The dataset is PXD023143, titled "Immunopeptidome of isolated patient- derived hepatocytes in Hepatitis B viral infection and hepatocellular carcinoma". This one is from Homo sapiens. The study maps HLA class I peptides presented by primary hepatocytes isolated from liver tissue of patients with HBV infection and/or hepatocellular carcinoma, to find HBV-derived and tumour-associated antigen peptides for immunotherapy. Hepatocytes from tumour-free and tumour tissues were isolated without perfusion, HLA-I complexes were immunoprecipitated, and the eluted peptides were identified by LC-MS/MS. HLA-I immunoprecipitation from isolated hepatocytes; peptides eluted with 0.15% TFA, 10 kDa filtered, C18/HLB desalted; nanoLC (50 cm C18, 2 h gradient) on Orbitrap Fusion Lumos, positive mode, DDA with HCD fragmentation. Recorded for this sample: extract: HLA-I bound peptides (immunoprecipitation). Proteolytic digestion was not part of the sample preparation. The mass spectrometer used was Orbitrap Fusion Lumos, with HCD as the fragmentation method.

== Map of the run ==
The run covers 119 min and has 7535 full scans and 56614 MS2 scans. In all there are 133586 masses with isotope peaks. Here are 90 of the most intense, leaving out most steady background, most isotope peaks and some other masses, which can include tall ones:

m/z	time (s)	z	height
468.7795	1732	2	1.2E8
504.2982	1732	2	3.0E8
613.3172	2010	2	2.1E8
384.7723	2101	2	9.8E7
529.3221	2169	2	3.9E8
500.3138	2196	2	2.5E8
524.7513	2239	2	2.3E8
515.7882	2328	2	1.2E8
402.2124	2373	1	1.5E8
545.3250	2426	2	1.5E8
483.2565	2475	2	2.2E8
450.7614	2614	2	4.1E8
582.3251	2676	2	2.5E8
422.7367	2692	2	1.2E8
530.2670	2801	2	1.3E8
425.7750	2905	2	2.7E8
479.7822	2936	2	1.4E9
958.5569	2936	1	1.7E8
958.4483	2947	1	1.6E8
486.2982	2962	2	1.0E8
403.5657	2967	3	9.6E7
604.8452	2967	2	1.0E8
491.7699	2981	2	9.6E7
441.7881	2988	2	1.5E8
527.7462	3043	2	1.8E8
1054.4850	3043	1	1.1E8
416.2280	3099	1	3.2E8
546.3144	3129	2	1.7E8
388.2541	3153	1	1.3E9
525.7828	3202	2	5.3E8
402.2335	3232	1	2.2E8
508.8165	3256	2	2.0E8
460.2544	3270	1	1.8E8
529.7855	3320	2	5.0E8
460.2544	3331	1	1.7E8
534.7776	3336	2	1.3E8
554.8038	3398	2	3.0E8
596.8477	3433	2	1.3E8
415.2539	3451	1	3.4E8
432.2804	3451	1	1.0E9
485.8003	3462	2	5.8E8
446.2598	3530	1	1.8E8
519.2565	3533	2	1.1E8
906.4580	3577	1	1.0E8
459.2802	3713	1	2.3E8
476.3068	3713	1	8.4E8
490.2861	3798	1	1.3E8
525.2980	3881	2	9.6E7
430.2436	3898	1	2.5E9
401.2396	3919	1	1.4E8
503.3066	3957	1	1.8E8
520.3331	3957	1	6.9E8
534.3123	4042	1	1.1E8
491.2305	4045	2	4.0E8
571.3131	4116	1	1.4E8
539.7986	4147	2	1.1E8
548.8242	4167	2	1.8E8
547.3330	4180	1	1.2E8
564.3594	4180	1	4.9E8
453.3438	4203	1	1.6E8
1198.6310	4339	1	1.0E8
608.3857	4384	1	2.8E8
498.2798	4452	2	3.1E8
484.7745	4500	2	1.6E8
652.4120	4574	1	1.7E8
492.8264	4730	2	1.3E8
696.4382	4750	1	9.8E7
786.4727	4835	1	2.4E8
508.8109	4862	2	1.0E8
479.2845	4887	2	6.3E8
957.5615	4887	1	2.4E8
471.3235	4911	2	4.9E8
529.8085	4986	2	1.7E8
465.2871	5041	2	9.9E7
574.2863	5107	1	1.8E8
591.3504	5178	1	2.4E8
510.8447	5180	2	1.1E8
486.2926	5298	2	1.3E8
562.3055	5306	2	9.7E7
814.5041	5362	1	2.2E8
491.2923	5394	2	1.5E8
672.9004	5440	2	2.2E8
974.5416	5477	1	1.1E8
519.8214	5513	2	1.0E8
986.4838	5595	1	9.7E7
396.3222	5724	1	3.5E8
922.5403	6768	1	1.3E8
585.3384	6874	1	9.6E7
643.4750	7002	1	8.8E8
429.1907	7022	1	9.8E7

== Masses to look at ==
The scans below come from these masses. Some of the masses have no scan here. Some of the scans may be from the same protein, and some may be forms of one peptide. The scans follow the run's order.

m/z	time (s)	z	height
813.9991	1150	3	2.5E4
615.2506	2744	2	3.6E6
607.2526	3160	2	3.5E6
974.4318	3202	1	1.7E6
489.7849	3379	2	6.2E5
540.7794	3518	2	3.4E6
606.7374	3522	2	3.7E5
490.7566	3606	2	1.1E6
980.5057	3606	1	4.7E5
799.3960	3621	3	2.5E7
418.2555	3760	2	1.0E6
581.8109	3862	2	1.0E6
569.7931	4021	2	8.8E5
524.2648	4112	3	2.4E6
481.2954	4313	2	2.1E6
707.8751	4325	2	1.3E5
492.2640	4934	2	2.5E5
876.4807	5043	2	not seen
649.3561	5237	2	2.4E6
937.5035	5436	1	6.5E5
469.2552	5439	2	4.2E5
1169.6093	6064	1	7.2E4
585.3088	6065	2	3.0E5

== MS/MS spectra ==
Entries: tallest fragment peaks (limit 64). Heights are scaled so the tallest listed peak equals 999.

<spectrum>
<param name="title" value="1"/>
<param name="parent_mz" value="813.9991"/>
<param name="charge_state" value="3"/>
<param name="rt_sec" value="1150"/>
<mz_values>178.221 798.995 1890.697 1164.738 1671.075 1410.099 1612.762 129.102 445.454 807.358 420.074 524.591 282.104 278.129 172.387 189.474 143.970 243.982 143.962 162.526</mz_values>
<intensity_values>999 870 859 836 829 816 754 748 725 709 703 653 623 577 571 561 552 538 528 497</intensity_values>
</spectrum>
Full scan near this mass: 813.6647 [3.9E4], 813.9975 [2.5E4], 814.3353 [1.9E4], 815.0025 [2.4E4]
Peak labels: none
Assignment: no peptide assigned

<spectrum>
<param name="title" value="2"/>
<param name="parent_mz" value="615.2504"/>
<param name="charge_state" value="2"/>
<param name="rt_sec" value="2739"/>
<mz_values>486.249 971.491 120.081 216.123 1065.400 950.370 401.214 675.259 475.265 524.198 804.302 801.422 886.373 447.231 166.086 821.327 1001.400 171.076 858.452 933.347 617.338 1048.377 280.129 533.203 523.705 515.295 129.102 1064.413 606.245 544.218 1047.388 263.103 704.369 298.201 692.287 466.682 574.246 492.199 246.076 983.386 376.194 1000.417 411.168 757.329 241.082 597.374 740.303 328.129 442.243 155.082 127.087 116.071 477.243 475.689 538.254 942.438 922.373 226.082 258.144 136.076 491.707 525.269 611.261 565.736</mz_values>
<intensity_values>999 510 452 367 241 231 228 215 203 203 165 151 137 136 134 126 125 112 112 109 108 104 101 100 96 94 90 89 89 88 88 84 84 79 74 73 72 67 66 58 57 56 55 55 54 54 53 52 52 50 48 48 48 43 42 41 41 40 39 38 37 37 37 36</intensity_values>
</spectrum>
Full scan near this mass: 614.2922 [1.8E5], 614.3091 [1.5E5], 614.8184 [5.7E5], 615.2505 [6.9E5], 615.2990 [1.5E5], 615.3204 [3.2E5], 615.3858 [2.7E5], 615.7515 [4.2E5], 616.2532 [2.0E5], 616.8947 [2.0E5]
Peak labels: immonium F at 120.081, b7 at 950.370, b5-NH3 at 675.259, b8-NH3++ at 524.198, b6-NH3 at 804.302, b7-CH4SO at 886.373, y1 at 166.086, b6 at 821.327, b7-NH3 at 933.347, y2 at 280.129, b8-H2O++ at 523.705, b8 at 1064.413, parent-H2O++ at 606.245, b4-NH3 at 544.218, b8-NH3 at 1047.388, y2-NH3 at 263.103, b5 at 692.287, b7-H2O++ at 466.682, b8-CH4SO at 1000.417, b6++ at 411.168, b6-CH4SO at 757.329, b7++ at 475.689, a7 at 922.373
Assignment: QM[Oxidation]REMEENF (probable); alternatively QMREM[Oxidation]EENF (unlikely)
These differ only in where the modification sits.
Source protein: Vimentin (VIM, P08670)

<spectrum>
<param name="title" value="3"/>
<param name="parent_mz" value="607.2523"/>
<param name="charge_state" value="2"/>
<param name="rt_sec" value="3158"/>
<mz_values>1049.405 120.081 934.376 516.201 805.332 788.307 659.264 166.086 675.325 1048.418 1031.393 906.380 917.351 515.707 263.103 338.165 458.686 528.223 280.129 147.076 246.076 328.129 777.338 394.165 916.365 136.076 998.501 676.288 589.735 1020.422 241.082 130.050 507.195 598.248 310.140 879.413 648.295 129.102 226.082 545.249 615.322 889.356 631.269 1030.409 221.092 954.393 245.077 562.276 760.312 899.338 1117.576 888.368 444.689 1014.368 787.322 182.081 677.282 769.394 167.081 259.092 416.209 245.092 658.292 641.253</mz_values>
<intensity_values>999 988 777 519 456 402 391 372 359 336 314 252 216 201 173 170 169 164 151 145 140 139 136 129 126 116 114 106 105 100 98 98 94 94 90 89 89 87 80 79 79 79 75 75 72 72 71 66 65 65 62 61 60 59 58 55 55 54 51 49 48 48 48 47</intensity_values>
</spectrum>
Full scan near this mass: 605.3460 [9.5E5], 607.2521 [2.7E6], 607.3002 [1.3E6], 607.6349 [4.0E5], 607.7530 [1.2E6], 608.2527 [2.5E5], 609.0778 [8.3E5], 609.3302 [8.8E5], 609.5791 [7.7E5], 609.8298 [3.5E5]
Relative to scan 2, the neutral mass is about 16.00 Da lighter. The peaks in common include scan 2's y1 and y2. Moved by the same mass: scan 2's b5 to 676.288, b6 to 805.332, b7 to 934.376, b8 to 1048.418.
Peak labels: immonium F at 120.081, b7 at 934.376, b8-NH3++ at 516.201, b6 at 805.332, b6-NH3 at 788.307, b5-NH3 at 659.264, y1 at 166.086, b8 at 1048.418, b8-NH3 at 1031.393, a7 at 906.380, b7-NH3 at 917.351, b8-H2O++ at 515.707, y2-NH3 at 263.103, b7-H2O++ at 458.686, b4-NH3 at 528.223, y2 at 280.129, a6 at 777.338, b6-H2O++ at 394.165, b7-H2O at 916.365, b5 at 676.288, a8 at 1020.422, int. EE-H2O at 241.082, parent-H2O++ at 598.248, a5 at 648.295, b4 at 545.249, b8-H2O at 1030.409, y7 at 954.393, b6-H2O at 787.322, int. EE at 259.092, b3 at 416.209
Assignment: QMREMEENF (confident)
Source protein: Vimentin (VIM, P08670)

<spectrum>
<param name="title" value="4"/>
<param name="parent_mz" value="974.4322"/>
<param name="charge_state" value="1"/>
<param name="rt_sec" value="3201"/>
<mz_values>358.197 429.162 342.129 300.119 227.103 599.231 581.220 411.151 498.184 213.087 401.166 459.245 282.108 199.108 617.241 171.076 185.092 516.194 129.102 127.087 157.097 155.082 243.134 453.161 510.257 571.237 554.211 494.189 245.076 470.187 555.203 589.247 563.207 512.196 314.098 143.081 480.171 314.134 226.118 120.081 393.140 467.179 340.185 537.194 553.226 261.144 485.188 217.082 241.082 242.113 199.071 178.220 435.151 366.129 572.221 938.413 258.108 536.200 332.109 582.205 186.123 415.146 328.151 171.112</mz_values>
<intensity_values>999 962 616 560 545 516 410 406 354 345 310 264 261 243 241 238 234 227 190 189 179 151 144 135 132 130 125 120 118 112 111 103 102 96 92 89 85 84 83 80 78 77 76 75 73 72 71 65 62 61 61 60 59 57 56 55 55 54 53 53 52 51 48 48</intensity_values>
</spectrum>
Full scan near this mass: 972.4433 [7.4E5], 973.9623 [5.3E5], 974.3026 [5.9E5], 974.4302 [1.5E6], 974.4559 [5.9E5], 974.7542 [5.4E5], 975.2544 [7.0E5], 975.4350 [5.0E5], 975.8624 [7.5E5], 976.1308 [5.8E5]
Peak labels: y3 at 358.197, b4 at 429.162, int. PDE at 342.129, b3 at 300.119, int. PE at 227.103, b6-H2O at 599.231, b4-H2O at 411.151, b5-H2O at 498.184, int. PD at 213.087, a4 at 401.166, y4 at 459.245, int. TP at 199.108, b6 at 617.241, b2 at 185.092, b5 at 516.194, a2 at 157.097, y2-H2O at 243.134, int. DE at 245.076, a6 at 589.247, int. DES-H2O at 314.098, y3-H2O at 340.185, y2 at 261.144, int. ES at 217.082, int. ES-H2O at 199.071, int. DES at 332.109, int. TPE at 328.151, int. TP-CO at 171.112
Assignment: SPDESTPEL (confident)
Source protein: Proteoglycan 4 (PRG4, Q92954)

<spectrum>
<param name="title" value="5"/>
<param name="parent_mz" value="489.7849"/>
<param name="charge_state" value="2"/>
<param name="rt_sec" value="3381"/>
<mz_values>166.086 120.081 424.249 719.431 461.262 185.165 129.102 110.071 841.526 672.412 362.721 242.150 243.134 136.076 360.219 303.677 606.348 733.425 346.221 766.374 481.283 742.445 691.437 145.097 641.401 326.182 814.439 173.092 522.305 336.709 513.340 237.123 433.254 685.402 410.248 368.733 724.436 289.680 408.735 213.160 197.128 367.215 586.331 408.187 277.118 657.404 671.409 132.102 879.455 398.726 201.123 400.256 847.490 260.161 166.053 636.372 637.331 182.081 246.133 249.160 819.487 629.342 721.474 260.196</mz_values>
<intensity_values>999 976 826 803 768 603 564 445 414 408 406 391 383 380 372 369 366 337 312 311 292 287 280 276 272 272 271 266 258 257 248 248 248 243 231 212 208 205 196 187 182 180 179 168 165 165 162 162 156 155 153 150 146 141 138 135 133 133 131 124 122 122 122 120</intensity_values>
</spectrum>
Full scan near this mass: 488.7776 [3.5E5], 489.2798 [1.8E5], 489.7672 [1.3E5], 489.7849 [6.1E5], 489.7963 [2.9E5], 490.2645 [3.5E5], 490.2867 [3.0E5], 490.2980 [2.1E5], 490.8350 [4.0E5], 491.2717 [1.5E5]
Peak labels: y1 at 166.086, immonium F at 120.081, b7-H2O++ at 362.721, b7 at 742.445, a2 at 145.097, b6 at 641.401, b2 at 173.092, b5 at 513.340, y2 at 237.123, b7-H2O at 724.436, b4 at 400.256
Assignment: TAKVIQTAF (confident)
Source protein: Cholesteryl ester transfer protein (CETP, P11597)

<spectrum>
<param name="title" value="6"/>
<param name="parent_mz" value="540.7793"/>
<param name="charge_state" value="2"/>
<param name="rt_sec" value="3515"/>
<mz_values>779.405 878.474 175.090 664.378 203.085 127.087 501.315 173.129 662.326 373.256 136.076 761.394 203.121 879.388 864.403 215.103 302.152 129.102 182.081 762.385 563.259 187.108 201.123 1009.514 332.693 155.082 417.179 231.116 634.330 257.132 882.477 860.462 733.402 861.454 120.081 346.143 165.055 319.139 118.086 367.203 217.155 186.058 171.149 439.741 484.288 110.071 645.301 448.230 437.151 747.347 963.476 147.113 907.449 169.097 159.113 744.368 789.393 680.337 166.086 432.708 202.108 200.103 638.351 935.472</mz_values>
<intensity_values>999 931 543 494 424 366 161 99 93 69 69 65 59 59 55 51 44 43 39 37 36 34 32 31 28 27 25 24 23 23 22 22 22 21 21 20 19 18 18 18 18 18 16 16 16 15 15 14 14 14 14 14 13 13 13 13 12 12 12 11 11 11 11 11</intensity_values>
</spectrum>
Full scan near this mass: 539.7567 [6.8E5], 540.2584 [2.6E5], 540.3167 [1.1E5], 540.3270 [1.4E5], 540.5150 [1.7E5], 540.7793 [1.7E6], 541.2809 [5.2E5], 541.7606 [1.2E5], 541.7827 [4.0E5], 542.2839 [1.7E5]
Peak labels: y6 at 779.405, y7 at 878.474, a2 at 175.090, y5 at 664.378, b2 at 203.085, y4 at 501.315, y3 at 373.256, immonium Y at 136.076, y6-H2O at 761.394, int. MV-CO at 203.121, b7 at 864.403, int. VD at 215.103, b3 at 302.152, y6-NH3 at 762.385, int. DYQR at 563.259, int. VD-CO at 187.108, y8 at 1009.514, y5++ at 332.693, b4 at 417.179, int. MV at 231.116, y7-H2O at 860.462, y7-NH3 at 861.454, int. MVD at 346.143, y1 at 118.086, y2 at 217.155, y7++ at 439.741, y4-NH3 at 484.288, int. YQR at 448.230, b8 at 963.476, b7++ at 432.708, a8 at 935.472
Assignment: AMVDYQRVV (confident)
Source protein: S-adenosylmethionine synthase isoform type-1 (MAT1A, Q00266)

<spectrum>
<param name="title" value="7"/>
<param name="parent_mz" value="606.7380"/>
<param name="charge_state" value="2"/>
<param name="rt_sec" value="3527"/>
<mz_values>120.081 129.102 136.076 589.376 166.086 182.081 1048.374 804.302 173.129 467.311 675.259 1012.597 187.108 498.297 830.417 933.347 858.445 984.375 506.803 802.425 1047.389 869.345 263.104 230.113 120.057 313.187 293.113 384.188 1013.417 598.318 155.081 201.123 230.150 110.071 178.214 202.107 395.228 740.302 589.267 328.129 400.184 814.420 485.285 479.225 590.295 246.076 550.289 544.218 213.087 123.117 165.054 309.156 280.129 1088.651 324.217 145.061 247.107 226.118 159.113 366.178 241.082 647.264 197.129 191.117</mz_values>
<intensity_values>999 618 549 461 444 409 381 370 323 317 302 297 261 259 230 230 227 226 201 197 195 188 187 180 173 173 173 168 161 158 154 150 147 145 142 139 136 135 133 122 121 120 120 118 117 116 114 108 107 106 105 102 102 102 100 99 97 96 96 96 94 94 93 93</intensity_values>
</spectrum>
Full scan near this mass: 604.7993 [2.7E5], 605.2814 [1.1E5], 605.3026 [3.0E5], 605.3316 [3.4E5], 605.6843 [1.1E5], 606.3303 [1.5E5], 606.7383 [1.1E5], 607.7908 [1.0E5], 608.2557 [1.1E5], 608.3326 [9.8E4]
Against scan 2, this peptide measures about 17.02 Da lighter. Shared peaks include that scan's y1 and y2. Shifted by that mass: that scan's b5 to 675.259, b6 to 804.302, b7 to 933.347, b8 to 1047.389.
Peak labels: immonium F at 120.081, y1 at 166.086, b6 at 804.302, b5 at 675.259, b7 at 933.347, b8 at 1047.389, b7-CH4SO at 869.345, y2-NH3 at 263.104, b6-CH4SO at 740.302, b4 at 544.218, y2 at 280.129, a5 at 647.264
Assignment: [Gln->pyro-Glu]-QM[Oxidation]REMEENF (probable)
Source protein: Vimentin (VIM, P08670)

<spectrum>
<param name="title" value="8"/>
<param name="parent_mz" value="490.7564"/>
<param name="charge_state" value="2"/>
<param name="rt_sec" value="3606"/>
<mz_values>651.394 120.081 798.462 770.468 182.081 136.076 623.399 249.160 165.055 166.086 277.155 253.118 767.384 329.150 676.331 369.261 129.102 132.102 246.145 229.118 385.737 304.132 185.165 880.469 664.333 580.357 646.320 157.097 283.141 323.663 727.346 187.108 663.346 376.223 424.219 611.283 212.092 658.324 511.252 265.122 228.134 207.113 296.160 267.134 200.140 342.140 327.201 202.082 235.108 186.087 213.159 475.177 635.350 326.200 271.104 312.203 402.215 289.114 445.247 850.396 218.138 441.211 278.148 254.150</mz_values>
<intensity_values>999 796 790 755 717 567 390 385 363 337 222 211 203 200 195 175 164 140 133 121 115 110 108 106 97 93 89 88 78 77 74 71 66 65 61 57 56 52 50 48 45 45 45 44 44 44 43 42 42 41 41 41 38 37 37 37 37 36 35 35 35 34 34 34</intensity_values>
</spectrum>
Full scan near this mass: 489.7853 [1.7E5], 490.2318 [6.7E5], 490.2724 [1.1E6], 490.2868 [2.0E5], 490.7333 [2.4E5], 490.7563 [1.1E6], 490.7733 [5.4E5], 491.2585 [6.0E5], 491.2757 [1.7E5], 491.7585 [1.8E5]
Peak labels: immonium Y at 136.076, a2 at 249.160, b2 at 277.155, y1 at 132.102, y2 at 246.145, y2-NH3 at 229.118, b6 at 664.333, b6-H2O at 646.320, b3 at 376.223, y2-H2O at 228.134, b4-H2O at 445.247
Assignment: YIVSNSANL (confident)
Source protein: Caspase recruitment domain-containing protein 8 (CARD8, Q9Y2G2)
Probably mixed in: VLRPGGAFY (2+), giving y1 at 182.081, b2 at 213.159, y2 at 329.150, b3 at 369.261, b6 at 580.357, y6 at 611.283, b7 at 651.394, y7 at 767.384, b8 at 798.462, y8 at 880.469

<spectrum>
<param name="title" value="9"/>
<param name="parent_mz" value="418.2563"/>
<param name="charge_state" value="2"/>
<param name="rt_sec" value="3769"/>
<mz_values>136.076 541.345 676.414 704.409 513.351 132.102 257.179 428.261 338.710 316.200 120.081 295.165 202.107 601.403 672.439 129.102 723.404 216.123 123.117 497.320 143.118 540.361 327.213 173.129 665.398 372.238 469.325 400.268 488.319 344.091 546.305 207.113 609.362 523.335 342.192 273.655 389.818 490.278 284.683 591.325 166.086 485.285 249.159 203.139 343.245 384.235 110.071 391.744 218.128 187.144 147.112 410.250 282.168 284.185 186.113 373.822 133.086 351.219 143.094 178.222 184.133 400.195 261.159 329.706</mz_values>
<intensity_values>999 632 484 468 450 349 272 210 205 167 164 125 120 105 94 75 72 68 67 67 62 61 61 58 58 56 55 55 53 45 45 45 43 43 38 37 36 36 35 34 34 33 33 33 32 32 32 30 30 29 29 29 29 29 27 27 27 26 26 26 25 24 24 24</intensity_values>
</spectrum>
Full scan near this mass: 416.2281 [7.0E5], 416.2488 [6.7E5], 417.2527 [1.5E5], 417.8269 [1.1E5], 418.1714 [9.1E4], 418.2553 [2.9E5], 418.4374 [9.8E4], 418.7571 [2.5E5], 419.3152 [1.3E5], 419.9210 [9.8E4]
Peak labels: none
Assignment: none found

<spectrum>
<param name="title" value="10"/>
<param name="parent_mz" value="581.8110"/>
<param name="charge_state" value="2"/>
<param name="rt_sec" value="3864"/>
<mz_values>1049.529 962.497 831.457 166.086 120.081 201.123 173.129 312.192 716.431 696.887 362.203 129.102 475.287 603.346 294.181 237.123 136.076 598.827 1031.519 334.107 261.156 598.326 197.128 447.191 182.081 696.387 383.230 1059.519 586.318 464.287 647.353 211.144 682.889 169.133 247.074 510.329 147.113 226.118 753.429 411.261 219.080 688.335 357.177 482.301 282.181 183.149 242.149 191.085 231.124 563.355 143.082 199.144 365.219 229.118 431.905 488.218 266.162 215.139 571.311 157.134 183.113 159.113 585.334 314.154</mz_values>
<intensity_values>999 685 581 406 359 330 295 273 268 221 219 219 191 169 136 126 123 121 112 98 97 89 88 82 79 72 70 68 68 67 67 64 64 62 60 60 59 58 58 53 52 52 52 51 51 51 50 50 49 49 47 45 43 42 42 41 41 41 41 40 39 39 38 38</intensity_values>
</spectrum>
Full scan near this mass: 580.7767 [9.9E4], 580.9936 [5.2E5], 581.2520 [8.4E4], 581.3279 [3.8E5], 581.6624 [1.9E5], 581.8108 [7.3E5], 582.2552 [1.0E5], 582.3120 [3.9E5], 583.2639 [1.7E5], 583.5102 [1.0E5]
Peak labels: y9 at 1049.529, y8 at 962.497, y7 at 831.457, b2 at 201.123, a2 at 173.129, y6 at 716.431, y3 at 362.203, y1-H2O at 129.102, y4 at 475.287, y5 at 603.346, y9-H2O at 1031.519, int. SMD at 334.107, y2 at 261.156, int. LT-H2O at 197.128, b4 at 447.191, y5-NH3 at 586.318, int. MD at 247.074, y1 at 147.113, int. SM at 219.080, b6 at 688.335, int. DLQ at 357.177, int. LQ at 242.149, int. SM-CO at 191.085, int. DL at 229.118, int. MDLQ at 488.218, int. LT at 215.139, b2-H2O at 183.113, y5-H2O at 585.334, b3-H2O at 314.154
Assignment: ISMDLQLTNK (confident)
Source protein: AP-1 complex subunit beta-1 (AP1B1, Q10567)

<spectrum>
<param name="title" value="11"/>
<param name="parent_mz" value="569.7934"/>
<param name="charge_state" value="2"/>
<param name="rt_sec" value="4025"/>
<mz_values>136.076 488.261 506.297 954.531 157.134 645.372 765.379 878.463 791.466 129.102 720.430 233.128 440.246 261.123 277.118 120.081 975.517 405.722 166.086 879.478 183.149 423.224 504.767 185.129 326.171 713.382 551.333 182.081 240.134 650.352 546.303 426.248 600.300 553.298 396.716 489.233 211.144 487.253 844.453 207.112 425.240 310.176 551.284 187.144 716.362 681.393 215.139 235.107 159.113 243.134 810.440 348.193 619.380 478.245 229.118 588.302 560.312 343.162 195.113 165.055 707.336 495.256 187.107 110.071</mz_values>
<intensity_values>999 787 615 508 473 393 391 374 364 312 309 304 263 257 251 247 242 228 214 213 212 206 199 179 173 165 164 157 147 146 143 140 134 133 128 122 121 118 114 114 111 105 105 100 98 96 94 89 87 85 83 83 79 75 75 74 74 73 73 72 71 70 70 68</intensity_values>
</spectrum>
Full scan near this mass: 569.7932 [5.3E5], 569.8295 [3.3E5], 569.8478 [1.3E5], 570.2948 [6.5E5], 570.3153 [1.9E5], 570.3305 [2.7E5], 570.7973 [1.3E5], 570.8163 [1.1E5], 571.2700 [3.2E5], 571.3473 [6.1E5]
Peak labels: immonium Y at 136.076, y8++ at 488.261, y6 at 765.379, y7 at 878.463, a2 at 233.128, b2 at 261.123, y2-H2O at 277.118, immonium F at 120.081, y8 at 975.517, y1 at 166.086, int. PL-CO at 183.149, y3 at 423.224, int. PLD at 326.171, y5 at 650.352, int. PLDVQ at 553.298, b4 at 489.233, int. PL at 211.144, b8++ at 487.253, b7 at 844.453, int. PLDV at 425.240, y4 at 551.284, b6 at 716.362, int. PLDVQK at 681.393, b8-H2O++ at 478.245, int. LD at 229.118, b5 at 588.302, a5 at 560.312, int. DVQ at 343.162
Assignment: YPLDVQKEF (confident)
Source protein: Probable RNA polymerase II nuclear localization protein SLC7A6OS (SLC7A6OS, Q96CW6)
Probably mixed in: AIYATIPVYK (2+), giving b2 at 185.129, y2 at 310.176, b3 at 348.193, y4 at 506.297, y5 at 619.380, y6 at 720.430, y7 at 791.466, y8 at 954.531

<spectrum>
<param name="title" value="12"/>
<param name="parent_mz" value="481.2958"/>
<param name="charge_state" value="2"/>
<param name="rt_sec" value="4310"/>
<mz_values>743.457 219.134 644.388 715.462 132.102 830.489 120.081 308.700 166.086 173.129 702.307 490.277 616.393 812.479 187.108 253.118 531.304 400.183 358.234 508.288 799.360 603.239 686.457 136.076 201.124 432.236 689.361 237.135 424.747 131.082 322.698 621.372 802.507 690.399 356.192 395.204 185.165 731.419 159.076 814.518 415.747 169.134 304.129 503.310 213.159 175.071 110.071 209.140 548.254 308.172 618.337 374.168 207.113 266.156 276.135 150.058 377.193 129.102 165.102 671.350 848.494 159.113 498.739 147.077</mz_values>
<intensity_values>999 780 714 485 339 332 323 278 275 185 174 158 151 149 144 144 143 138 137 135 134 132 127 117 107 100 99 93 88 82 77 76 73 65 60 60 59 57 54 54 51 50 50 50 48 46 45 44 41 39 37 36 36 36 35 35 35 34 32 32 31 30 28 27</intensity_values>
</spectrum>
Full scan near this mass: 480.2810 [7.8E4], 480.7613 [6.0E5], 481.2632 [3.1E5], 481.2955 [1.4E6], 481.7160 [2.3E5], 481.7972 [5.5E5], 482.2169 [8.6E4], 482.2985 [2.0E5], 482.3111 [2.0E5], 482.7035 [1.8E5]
Peak labels: b6 at 743.457, y2 at 219.134, b5 at 644.388, a6 at 715.462, y1 at 132.102, b7 at 830.489, immonium F at 120.081, a5 at 616.393, b7-H2O at 812.479, int. VS at 187.108, b4 at 531.304, y6 at 686.457, y2-H2O at 201.124, b3 at 432.236, b5++ at 322.698, int. VL-CO at 185.165, y7 at 814.518, b7++ at 415.747, a4 at 503.310, int. VL at 213.159, b4++ at 266.156, b2 at 276.135, int. VS-CO at 159.113
Assignment: FQRVLVSL (confident)
Source protein: Annexin A4 (ANXA4, P09525)

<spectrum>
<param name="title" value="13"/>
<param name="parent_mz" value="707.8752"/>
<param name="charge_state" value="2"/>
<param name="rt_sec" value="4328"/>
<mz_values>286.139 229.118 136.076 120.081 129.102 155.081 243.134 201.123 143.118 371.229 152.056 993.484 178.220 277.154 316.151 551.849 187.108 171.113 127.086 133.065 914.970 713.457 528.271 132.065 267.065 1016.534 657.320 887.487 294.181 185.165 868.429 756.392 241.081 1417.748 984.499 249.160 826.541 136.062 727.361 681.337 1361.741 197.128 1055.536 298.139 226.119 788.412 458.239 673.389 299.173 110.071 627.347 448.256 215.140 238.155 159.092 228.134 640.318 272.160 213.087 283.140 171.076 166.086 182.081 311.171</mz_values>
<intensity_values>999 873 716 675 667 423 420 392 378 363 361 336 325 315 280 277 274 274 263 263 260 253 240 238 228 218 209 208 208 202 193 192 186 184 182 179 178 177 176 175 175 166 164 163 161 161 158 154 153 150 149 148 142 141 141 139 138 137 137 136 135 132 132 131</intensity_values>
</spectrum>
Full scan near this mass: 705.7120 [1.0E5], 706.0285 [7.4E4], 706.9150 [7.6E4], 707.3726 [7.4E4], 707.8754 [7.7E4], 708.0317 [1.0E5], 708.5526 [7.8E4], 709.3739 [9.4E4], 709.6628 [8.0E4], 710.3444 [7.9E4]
Peak labels: none
Assignment: unassigned

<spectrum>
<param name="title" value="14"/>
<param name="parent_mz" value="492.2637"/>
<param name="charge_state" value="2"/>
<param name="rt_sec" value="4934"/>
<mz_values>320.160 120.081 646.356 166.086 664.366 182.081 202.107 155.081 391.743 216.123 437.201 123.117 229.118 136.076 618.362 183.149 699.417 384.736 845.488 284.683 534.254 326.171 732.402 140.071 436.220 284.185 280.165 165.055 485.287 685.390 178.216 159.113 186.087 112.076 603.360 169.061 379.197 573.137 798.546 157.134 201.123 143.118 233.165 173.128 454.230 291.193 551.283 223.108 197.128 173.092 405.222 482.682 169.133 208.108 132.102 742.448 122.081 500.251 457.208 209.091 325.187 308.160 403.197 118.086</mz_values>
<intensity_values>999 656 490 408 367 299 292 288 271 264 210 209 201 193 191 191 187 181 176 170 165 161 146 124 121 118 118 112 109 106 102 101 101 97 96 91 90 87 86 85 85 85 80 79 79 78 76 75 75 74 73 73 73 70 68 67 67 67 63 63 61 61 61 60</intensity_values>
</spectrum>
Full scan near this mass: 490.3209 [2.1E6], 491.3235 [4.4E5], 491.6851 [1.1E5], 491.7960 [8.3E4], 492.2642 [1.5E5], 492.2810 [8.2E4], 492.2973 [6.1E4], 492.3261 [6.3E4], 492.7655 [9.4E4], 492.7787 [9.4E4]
Peak labels: y3 at 320.160, immonium F at 120.081, b6-H2O at 646.356, y1 at 166.086, b6 at 664.366, b4-NH3 at 437.201, b5-NH3 at 534.254, int. PVE at 326.171, b4-H2O at 436.220, b4 at 454.230, b5 at 551.283, y2 at 223.108, b2-H2O at 208.108, b2-NH3 at 209.091, b3 at 325.187, b3-NH3 at 308.160
Assignment: QPVEPLPGF (confident)
Source protein: Translation factor GUF1, mitochondrial (GUF1, Q8N442)

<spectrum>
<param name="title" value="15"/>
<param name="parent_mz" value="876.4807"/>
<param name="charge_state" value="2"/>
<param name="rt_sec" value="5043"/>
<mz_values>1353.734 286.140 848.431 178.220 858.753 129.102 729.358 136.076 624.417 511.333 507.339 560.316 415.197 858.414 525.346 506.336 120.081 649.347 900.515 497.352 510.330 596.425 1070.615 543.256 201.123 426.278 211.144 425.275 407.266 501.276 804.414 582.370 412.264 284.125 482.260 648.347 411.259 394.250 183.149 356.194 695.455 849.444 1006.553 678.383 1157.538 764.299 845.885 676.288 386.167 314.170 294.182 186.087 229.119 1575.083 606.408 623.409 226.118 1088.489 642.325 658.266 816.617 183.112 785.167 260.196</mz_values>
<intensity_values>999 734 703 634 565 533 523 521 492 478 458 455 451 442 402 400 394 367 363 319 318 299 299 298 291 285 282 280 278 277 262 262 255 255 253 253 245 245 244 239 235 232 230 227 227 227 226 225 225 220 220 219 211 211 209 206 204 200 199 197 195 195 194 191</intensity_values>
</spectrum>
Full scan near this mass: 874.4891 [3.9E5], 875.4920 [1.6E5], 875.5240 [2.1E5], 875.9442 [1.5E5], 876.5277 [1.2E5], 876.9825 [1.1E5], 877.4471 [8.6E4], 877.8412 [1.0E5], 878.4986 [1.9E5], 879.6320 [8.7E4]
Peak labels: none
Assignment: unknown

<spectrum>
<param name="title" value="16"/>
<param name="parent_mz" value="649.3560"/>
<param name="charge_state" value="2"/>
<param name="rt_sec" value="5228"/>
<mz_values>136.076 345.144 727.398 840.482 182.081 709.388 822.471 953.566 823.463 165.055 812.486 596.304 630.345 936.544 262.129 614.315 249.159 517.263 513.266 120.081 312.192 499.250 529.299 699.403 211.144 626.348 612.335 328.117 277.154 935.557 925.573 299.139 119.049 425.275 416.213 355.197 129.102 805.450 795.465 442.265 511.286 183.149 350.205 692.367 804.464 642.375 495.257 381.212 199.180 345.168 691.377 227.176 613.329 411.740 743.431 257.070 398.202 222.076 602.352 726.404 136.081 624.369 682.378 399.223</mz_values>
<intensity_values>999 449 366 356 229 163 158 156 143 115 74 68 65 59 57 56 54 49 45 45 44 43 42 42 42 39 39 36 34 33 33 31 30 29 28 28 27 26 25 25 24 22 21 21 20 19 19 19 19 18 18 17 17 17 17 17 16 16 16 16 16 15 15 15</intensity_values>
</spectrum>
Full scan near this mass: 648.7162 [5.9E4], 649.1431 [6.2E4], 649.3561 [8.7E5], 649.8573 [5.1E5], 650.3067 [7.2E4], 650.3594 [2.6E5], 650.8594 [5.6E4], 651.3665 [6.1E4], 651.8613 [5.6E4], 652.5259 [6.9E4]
Peak labels: immonium Y at 136.076, y2 at 345.144, b7 at 727.398, b8 at 840.482, y1 at 182.081, b7-H2O at 709.388, b8-H2O at 822.471, b9 at 953.566, b8-NH3 at 823.463, a8 at 812.486, b9-NH3 at 936.544, int. PITSNT at 614.315, int. IY-CO at 249.159, int. PITSN at 513.266, int. PIT at 312.192, a7 at 699.403, b2 at 211.144, b6 at 626.348, int. IY at 277.154, b9-H2O at 935.557, a9 at 925.573, b4 at 425.275, int. ITSN at 416.213, int. NTLI at 442.265, a2 at 183.149, int. LI-CO at 199.180, int. LI at 227.176, int. PITS at 399.223
Assignment: IPITSNTLIYY (confident)
Source protein: Caspase recruitment domain-containing protein 8 (CARD8, Q9Y2G2)

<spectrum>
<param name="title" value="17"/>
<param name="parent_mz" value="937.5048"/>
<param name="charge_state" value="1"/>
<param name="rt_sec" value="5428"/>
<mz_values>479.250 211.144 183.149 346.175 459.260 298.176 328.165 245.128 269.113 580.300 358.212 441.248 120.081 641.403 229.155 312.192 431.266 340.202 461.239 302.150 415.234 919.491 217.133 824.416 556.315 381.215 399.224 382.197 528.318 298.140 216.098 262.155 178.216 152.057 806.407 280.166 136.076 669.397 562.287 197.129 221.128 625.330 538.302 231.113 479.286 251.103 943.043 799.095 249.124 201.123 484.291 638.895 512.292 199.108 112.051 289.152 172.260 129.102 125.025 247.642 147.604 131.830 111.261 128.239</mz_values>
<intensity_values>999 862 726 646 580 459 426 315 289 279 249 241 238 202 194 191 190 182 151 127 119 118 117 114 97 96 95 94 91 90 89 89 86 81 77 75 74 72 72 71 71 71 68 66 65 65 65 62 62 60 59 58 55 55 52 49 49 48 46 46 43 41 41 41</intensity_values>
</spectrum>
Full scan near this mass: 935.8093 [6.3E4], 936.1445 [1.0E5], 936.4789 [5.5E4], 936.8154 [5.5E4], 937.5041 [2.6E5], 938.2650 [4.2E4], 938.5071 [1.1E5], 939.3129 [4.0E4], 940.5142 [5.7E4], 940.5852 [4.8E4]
Peak labels: y4 at 479.250, b2 at 211.144, a2 at 183.149, int. PFT at 346.175, b4 at 459.260, int. PLS at 298.176, int. PFT-H2O at 328.165, int. PF at 245.128, y2 at 269.113, y5 at 580.300, b3 at 358.212, b4-H2O at 441.248, immonium F at 120.081, a6 at 641.403, int. TPL at 312.192, a4 at 431.266, y4-H2O at 461.239, parent-H2O at 919.491, int. PF-CO at 217.133, y7 at 824.416, b5 at 556.315, int. TPLS at 399.224, y3 at 382.197, a5 at 528.318, y7-H2O at 806.407, int. PLS-H2O at 280.166, immonium Y at 136.076, b6 at 669.397, y5-H2O at 562.287, int. FT-CO at 221.128, b5-H2O at 538.302, int. FT-H2O at 231.113, y2-H2O at 251.103, int. FT at 249.124, int. LS at 201.123, int. TP at 199.108
Assignment: LPFTPLSY (confident)
Source protein: Calcium load-activated calcium channel (TMCO1, Q9UM00)

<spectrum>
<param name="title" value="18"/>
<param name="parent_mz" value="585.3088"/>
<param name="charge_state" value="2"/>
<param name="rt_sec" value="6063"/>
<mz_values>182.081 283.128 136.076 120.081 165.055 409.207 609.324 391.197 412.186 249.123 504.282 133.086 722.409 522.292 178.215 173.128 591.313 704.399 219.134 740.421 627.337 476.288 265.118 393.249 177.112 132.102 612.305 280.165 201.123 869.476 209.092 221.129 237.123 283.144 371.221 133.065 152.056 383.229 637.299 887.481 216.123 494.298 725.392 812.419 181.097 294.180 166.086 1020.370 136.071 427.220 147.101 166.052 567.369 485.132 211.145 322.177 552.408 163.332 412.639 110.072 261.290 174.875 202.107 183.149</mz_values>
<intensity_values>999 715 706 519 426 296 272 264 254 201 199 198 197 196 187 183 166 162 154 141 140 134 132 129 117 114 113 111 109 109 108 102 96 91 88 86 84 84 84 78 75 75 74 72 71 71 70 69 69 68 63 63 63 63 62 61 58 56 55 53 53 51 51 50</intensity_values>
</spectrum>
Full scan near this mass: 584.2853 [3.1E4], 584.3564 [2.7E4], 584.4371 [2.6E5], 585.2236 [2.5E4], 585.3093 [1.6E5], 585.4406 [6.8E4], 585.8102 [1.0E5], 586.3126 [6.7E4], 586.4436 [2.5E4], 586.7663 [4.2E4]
Peak labels: y1 at 182.081, y2 at 283.128, immonium Y at 136.076, immonium F at 120.081, b4-H2O at 409.207, b6-H2O at 609.324, y3-H2O at 412.186, int. FT at 249.123, b7-H2O at 722.409, b5-H2O at 522.292, int. LS-CO at 173.128, b7 at 740.421, b6 at 627.337, y2-H2O at 265.118, y5-H2O at 612.305, int. LS at 201.123, b8-H2O at 869.476, b2-H2O at 209.092, int. FT-CO at 221.129, b8 at 887.481, y6-H2O at 725.392, y7-H2O at 812.419, b4 at 427.220, int. PL at 211.145, b3-H2O at 322.177, int. PL-CO at 183.149
Assignment: EPLSISIFTY (confident)
Source protein: S-adenosylmethionine synthase isoform type-1 (MAT1A, Q00266)

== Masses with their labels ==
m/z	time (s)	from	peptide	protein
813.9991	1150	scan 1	no label	-
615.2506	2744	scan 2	QM[Oxidation]REMEENF (site uncertain)	VIM
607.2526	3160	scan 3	QMREMEENF	VIM
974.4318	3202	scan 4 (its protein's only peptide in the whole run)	SPDESTPEL	PRG4 (rests on one peptide)
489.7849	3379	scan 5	TAKVIQTAF	CETP
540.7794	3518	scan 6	AMVDYQRVV	MAT1A
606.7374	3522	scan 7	[Gln->pyro-Glu]-QM[Oxidation]REMEENF	VIM
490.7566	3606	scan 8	YIVSNSANL	CARD8
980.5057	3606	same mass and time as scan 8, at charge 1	YIVSNSANL	CARD8
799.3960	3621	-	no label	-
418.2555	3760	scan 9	no label	-
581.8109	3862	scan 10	ISMDLQLTNK	AP1B1
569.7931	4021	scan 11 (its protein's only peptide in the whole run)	YPLDVQKEF	SLC7A6OS (rests on one peptide)
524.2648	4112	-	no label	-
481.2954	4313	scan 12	FQRVLVSL	ANXA4
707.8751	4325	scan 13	no label	-
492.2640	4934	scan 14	QPVEPLPGF	GUF1
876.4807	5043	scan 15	no label	-
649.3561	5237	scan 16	IPITSNTLIYY	CARD8
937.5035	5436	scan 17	LPFTPLSY	TMCO1
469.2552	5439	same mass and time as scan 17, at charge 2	LPFTPLSY	TMCO1
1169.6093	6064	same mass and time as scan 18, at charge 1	EPLSISIFTY	MAT1A
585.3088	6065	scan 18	EPLSISIFTY	MAT1A

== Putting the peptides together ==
- Scans 6 and 18: 2 peptides of S-adenosylmethionine synthase isoform type-1 (MAT1A, Q00266). These scans cover residues 75-83 and 326-335 of its 395 residues.
- Scans 8 and 16: 2 peptides of Caspase recruitment domain-containing protein 8 (CARD8, Q9Y2G2). These scans cover residues 313-323 and 374-382 of its 537 residues.